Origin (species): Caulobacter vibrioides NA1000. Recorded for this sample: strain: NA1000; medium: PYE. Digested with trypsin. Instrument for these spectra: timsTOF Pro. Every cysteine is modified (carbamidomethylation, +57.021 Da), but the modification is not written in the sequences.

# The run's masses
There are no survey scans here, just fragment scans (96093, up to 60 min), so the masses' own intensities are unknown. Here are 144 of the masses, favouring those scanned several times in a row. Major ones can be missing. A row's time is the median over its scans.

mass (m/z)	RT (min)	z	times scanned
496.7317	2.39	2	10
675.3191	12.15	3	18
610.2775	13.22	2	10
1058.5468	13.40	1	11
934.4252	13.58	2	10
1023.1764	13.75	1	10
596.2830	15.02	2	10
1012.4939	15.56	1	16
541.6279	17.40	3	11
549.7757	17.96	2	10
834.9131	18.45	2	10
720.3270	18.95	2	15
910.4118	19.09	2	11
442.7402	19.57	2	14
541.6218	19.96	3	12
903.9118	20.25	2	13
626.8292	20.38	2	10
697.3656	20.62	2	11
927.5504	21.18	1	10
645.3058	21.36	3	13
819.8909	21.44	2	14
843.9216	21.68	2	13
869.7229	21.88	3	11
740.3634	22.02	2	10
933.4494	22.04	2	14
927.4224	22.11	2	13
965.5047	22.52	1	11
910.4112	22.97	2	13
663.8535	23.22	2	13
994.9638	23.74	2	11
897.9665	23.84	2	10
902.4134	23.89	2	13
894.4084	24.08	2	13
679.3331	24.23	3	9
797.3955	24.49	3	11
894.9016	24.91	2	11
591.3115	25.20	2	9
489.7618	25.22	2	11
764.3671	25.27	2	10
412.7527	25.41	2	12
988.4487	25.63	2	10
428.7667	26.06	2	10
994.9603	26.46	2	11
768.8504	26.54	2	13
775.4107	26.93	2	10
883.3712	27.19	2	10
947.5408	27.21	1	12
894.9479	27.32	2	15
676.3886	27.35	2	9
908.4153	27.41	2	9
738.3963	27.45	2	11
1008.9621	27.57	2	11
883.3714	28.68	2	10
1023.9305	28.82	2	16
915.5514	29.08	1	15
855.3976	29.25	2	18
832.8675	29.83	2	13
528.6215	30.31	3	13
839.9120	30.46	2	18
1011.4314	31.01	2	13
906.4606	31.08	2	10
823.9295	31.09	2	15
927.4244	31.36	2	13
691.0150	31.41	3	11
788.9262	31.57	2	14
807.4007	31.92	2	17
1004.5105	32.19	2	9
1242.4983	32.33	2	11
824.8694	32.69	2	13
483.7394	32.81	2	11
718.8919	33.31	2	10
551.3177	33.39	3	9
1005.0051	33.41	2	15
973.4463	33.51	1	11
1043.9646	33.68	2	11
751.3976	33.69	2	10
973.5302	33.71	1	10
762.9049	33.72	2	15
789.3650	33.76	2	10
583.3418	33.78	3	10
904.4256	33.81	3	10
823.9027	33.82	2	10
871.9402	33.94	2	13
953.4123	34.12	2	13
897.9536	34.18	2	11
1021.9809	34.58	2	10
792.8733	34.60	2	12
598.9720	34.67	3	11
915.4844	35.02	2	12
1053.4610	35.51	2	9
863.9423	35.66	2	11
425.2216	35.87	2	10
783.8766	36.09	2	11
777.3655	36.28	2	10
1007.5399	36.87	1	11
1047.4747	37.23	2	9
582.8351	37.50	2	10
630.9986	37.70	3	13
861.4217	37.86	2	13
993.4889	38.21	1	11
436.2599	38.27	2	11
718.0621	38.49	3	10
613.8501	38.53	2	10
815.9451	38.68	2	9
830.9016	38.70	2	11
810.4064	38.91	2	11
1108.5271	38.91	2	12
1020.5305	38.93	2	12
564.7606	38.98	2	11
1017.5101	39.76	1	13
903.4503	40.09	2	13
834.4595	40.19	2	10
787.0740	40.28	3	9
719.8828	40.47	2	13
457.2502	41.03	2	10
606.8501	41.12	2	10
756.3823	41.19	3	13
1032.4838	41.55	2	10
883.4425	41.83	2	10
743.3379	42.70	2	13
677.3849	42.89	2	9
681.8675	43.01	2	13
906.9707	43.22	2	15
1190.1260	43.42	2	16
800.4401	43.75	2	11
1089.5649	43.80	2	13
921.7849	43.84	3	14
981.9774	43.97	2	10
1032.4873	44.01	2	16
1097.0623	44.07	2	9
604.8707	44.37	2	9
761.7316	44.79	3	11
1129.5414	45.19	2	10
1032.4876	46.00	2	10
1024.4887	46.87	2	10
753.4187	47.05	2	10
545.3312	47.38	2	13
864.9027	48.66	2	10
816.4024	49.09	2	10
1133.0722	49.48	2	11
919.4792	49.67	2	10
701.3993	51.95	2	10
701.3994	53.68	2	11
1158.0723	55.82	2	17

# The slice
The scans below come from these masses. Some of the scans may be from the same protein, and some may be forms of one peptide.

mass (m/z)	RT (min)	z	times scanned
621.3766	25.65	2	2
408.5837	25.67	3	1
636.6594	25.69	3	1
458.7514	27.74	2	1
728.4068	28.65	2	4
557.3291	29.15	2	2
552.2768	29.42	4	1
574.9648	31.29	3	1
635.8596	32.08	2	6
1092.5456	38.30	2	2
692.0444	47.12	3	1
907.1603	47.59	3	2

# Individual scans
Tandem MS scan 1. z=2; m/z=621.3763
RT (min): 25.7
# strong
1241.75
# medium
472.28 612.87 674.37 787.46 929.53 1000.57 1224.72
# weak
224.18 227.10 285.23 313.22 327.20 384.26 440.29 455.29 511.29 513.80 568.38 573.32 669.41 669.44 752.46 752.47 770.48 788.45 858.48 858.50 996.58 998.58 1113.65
Labelled peaks: b2-H2O 224.18, a3 285.23, b3 313.22, internal LAAA 327.20, b4 384.26, b5 455.29, y4 472.28, b6 568.38, y5 573.32, precursor-NH3²⁺ 612.87, b7 669.44, y6 674.37, b8-H2O 752.46, b8 770.48, y7 787.46, y8 858.48, y9 929.53, b10 996.58, y10 1000.57, y11 1113.65, precursor 1241.75
Interpretation: KLAAALTTPEVK
Probability correct: 99%
Protein: Lipoprotein (CCNA_02747, A0A0H3CD03)

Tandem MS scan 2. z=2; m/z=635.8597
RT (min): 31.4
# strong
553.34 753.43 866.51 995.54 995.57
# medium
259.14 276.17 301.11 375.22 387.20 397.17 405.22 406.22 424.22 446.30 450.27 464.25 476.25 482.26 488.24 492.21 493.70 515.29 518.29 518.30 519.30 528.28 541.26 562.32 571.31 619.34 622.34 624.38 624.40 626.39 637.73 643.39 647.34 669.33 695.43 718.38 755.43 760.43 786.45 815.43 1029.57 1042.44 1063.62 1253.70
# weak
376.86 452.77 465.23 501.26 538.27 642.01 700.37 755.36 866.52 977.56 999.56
Labelled peaks: b2-NH3 259.14, b2 276.17, b3-H2O 387.20, b3 405.22, b4-NH3 501.26, b4 518.30, y5 553.34, y10²⁺ 562.32, y6 624.38, b5 647.34, b6-H2O 700.37, b6 718.38, y7 753.43, b7 815.43, y8 866.51, y9 995.54, b9 999.56
Interpretation: FKELEAPALPR
Probability correct: 99%
Protein: Lipoprotein (CCNA_02747, A0A0H3CD03)

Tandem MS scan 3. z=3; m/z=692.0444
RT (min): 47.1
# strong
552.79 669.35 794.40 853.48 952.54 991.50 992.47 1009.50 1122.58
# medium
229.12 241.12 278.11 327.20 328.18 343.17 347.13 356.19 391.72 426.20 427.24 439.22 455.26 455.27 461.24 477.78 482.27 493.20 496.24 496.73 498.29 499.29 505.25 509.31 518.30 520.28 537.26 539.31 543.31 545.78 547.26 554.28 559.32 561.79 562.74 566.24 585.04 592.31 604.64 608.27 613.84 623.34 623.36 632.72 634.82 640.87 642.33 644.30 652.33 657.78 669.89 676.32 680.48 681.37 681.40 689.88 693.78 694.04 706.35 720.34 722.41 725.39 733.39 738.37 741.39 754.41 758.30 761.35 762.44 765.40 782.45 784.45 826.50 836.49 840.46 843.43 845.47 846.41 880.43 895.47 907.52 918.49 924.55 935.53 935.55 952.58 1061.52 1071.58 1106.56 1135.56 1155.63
Labelled peaks: b3 327.20, internal LNQ 356.19, b4 455.26, internal NTNY 493.20, y9-NH3²⁺ 496.73, y5-H2O 499.29, y9²⁺ 505.25, y10-H2O²⁺ 552.79, y10²⁺ 561.79, b6-NH3 652.33, b6 669.35, b7-NH3 765.40, b7 782.45, y7 794.40, b8 853.48, y8 895.47, a9 924.55, b9-NH3 935.53, b9 952.54, y9-H2O 991.50, y9-NH3 992.47, y9 1009.50, y10 1122.58
Interpretation: VLNQVDLAVINTNYALDAK
Probability correct: 99%
Protein: Lipoprotein (CCNA_02747, A0A0H3CD03)

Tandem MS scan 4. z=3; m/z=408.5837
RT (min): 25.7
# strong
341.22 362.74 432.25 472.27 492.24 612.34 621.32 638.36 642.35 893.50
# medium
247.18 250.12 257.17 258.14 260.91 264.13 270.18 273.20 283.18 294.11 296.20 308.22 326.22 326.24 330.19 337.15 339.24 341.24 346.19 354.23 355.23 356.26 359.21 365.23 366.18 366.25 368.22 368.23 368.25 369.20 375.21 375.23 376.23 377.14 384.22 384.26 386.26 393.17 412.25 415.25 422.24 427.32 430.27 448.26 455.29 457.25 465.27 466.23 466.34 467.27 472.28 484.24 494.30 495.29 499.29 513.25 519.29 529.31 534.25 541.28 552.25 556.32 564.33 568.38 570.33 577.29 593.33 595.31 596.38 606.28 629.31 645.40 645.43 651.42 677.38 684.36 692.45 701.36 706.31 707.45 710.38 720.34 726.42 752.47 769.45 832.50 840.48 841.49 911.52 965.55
Labelled peaks: b3-NH3 296.20, b4-H2O 366.25, b8-NH3²⁺ 368.22, y3 375.23, b4 384.26, b5 455.29, y4 472.27, b6 568.38, y6-H2O 638.36, b7 651.42, b8 752.47, y7 769.45, b9-NH3 832.50, y8 840.48, y9-H2O 893.50, y9 911.52, y10-NH3 965.55
Interpretation: KLAAALT[Dehydrated]TPEVK
Probability correct: 45%
Also possible: KLAAALTT[Dehydrated]PEVK - 40%
Positional isomers that this scan does not fully resolve.
Protein: Lipoprotein (CCNA_02747, A0A0H3CD03)

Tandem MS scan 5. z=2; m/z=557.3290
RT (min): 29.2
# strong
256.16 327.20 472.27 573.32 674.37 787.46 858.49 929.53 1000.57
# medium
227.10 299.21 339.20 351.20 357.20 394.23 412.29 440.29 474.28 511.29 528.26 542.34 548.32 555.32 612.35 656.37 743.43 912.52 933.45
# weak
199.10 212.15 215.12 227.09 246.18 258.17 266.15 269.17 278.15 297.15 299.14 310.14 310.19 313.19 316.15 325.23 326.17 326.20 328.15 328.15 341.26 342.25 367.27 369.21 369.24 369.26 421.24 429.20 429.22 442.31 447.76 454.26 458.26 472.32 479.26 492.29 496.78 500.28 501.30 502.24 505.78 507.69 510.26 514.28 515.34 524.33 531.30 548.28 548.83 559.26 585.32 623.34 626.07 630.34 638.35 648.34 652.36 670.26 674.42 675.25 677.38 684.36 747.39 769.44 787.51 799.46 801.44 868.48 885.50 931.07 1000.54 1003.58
Compared with scan 1, the neutral mass is about 128.09 Da lighter. The peaks in common include that scan's y4, y5, y6, y7, y8, y9 and y10. Shifted by that mass: that scan's b4 to 256.16 (b3 here), b5 to 327.20 (b4 here), b6 to 440.29 (b5 here), b10 to 868.48 (b9 here).
Labelled peaks: internal PE 227.10, y2 246.18, b3 256.16, a4 299.21, internal PEV 326.17, b4 327.20, y7²⁺ 394.23, a5 412.29, y8-NH3²⁺ 421.24, internal TTPE 429.20, b5 440.29, y4 472.27, precursor-H2O²⁺ 548.32, y5-H2O 555.32, y5 573.32, y6-H2O 656.37, y6 674.37, y7-H2O 769.44, y7 787.46, y8 858.49, b9 868.48, y9 929.53, y10 1000.57
Interpretation: LAAALTTPEVK
Probability correct: 99%
Protein: Lipoprotein (CCNA_02747, A0A0H3CD03)

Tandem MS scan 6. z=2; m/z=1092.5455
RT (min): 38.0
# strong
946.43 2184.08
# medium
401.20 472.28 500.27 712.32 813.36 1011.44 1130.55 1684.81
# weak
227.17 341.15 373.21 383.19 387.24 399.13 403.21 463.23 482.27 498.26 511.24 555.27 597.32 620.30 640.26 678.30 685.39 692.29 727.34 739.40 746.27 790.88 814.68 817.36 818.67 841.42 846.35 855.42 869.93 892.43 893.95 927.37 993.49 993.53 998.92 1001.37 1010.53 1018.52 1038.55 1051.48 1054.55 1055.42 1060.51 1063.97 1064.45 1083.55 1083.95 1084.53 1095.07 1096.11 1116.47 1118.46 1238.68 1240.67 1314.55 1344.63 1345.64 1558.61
Labelled peaks: internal PN[Deamidated]GA 341.15, a4 373.21, b4-H2O 383.19, b4 401.20, a5 472.28, b5-H2O 482.27, b5 500.27, b6 597.32, y6 620.30, y18²⁺ 892.43, y9 946.43, b11 1054.55, precursor-H2O²⁺ 1083.55, y11 1130.55, b13 1238.68, y17 1684.81, precursor 2184.08
Interpretation: SIAEVPN[Deamidated]GATIAIPNDASTEGR
Probability correct: 55%
Also possible: something unlisted - 45%
Protein: Lipoprotein (CCNA_02747, A0A0H3CD03), if the peptide is right

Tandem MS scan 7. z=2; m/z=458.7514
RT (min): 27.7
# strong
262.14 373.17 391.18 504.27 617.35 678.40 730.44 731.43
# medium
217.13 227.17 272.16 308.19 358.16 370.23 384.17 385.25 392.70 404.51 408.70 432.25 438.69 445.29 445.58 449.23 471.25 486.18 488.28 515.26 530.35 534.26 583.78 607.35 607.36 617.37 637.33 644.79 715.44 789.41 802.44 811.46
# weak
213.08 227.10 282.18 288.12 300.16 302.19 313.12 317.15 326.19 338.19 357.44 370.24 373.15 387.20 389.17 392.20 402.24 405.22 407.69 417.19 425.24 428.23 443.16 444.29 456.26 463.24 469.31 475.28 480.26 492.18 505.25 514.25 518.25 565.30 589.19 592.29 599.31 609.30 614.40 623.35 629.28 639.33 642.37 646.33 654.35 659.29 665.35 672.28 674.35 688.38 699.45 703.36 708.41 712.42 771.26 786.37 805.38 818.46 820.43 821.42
Labelled peaks: y2 262.14, a3 272.16, b3 300.16, internal IED 358.16, y3-H2O 373.17, y3 391.18, internal LIIE 469.31, internal IIED 471.25, y4 504.27, y5 617.35, y6-H2O 712.42, y6 730.44
Interpretation: DALIIEDK
Probability correct: 99%
Protein: Lipoprotein (CCNA_02747, A0A0H3CD03)

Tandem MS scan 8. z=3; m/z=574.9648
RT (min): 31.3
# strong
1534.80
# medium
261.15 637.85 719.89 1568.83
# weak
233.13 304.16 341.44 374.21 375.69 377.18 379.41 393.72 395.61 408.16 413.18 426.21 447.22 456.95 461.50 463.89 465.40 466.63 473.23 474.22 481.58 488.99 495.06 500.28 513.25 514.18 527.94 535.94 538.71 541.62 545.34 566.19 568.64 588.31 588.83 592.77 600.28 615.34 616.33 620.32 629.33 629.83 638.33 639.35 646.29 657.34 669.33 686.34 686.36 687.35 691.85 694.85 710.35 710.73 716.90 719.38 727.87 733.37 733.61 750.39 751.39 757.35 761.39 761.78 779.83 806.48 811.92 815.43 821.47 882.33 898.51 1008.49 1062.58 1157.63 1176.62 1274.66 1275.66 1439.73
Labelled peaks: y2 261.15, internal YVN 377.18, y4 473.23, y10²⁺ 588.31, y5 629.33, y11²⁺ 637.85, y6-NH3 669.33, y6 686.36, y12²⁺ 719.38, y8 898.51, y10-H2O 1157.63, y13 1534.80
Interpretation: TSPYVNYLVGRPDNK
Probability correct: 99%
Protein: Lipoprotein (CCNA_02747, A0A0H3CD03)

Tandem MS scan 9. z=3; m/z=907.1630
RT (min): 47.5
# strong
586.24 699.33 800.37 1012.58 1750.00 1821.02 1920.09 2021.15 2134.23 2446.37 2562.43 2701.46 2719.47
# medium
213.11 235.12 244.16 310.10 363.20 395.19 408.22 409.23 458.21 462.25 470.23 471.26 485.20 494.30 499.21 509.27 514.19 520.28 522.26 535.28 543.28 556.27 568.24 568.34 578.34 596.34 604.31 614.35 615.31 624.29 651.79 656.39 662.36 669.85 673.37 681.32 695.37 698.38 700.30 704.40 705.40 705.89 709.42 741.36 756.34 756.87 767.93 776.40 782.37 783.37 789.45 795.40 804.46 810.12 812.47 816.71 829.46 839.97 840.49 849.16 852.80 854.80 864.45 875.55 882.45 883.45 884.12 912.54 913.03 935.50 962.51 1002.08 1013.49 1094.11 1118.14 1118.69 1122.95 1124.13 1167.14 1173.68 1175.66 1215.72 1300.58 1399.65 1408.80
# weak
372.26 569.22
Labelled peaks: internal PH 235.12, y2 244.16, y3 372.26, b5 485.20, b6-H2O 568.24, b6-NH3 569.22, y10-H2O²⁺ 578.34, b6 586.24, b7-H2O 681.32, b7 699.33, y12²⁺ 704.40, b8-H2O 782.37, y14²⁺ 789.45, b8 800.37, y15²⁺ 839.97, y19-H2O²⁺ 1002.08, y21²⁺ 1118.14, y10 1173.68, y16 1750.00, y17 1821.02, y18 1920.09, y19 2021.15, y20 2134.23, y23 2446.37, precursor 2719.47
Interpretation: ASDPNTLTVAATAVPHAEVLEFIKPK
Probability correct: 99%
Protein: Lipoprotein (CCNA_02747, A0A0H3CD03)

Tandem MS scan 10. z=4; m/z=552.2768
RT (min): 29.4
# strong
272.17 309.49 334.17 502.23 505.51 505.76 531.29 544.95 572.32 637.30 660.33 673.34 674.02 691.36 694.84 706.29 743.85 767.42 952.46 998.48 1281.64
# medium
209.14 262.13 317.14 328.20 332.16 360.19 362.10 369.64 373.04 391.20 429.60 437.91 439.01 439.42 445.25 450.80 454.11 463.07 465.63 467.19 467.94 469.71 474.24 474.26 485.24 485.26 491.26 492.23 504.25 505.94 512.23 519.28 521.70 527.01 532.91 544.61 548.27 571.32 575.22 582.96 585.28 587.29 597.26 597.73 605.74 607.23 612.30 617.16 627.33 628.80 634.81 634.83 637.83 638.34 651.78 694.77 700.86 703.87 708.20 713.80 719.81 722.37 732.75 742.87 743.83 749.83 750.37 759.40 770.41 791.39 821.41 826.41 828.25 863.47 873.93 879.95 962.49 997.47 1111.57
Labelled peaks: y2 272.17, y4 502.23, y18⁴⁺ 527.01, b5 548.27, y10²⁺ 585.28, y5-H2O 612.30, y11²⁺ 634.81, y17³⁺ 673.34, y12²⁺ 691.36, y14-NH3²⁺ 821.41, y16-NH3²⁺ 952.46
Interpretation: TSPYVNYLVGRPDNKDDPR
Probability correct: 90%
Protein: Lipoprotein (CCNA_02747, A0A0H3CD03)

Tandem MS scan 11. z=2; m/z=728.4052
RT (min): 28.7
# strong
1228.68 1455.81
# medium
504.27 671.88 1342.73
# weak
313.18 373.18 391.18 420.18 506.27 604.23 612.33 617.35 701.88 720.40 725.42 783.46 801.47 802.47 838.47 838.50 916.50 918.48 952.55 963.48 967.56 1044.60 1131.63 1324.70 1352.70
Relative to scan 7, this peptide measures about 539.31 Da heavier. Recurring here: that scan's y3, y4 and y5.
Labelled peaks: y3 391.18, y4 504.27, internal PSKDAL 612.33, y5 617.35, y7-H2O 783.46, y7 801.47, y8 916.50, b9 952.55, y9 1044.60, y10 1131.63, y11 1228.68, y12-H2O 1324.70, y12 1342.73, precursor 1455.81
Interpretation: LNPSKDALIIEDK
Probability correct: 99%
Protein: Lipoprotein (CCNA_02747, A0A0H3CD03)

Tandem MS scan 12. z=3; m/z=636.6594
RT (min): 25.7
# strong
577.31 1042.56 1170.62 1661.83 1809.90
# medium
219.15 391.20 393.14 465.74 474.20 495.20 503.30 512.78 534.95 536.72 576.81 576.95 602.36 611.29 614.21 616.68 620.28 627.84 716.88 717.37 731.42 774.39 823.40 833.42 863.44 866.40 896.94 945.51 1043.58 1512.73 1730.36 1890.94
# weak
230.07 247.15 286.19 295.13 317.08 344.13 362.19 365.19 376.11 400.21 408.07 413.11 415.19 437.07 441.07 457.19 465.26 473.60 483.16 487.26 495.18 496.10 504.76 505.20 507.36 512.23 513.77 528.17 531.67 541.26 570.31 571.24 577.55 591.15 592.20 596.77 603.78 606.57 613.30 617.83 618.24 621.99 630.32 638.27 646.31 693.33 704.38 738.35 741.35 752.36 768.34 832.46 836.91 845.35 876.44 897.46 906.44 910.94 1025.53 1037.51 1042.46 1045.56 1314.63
Labelled peaks: a2 219.15, internal ND 230.07, b2 247.15, y2-NH3 286.19, internal YVQ 391.20, y4 503.30, y9-H2O²⁺ 512.78, y10-H2O²⁺ 576.81, y10-NH3²⁺ 577.31, y5 602.36, y12²⁺ 716.88, b6 738.35, y13²⁺ 774.39, b7 866.40, y8 945.51, y9-NH3 1025.53, y9 1042.56, y10 1170.62, y14 1661.83
Interpretation: VFNDYVQPNTQVAEKR
Probability correct: 99%
Protein: Lipoprotein (CCNA_02747, A0A0H3CD03)

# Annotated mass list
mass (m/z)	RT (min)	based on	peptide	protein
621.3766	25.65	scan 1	KLAAALTTPEVK	Lipoprotein (A0A0H3CD03)
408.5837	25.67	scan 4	KLAAALT[Dehydrated]TPEVK (site uncertain)	Lipoprotein (A0A0H3CD03)
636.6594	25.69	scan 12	VFNDYVQPNTQVAEKR	Lipoprotein (A0A0H3CD03)
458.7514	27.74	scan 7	DALIIEDK	Lipoprotein (A0A0H3CD03)
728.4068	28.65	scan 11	LNPSKDALIIEDK	Lipoprotein (A0A0H3CD03)
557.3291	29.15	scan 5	LAAALTTPEVK	Lipoprotein (A0A0H3CD03)
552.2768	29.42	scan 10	TSPYVNYLVGRPDNKDDPR	Lipoprotein (A0A0H3CD03)
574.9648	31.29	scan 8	TSPYVNYLVGRPDNK	Lipoprotein (A0A0H3CD03)
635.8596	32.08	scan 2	FKELEAPALPR	Lipoprotein (A0A0H3CD03)
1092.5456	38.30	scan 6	SIAEVPN[Deamidated]GATIAIPNDASTEGR (uncertain)	Lipoprotein (A0A0H3CD03), if the peptide is right
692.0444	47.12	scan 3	VLNQVDLAVINTNYALDAK	Lipoprotein (A0A0H3CD03)
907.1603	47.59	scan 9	ASDPNTLTVAATAVPHAEVLEFIKPK	Lipoprotein (A0A0H3CD03)

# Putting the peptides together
- Scans 1, 2, 3, 4, 5, 7, 8, 9, 10, 11 and 12: 10 peptides of Lipoprotein (CCNA_02747, A0A0H3CD03). These scans cover residues 29-54, 66-81, 180-241 and 244-255 of its 270 residues. Scan 6 may belong here too.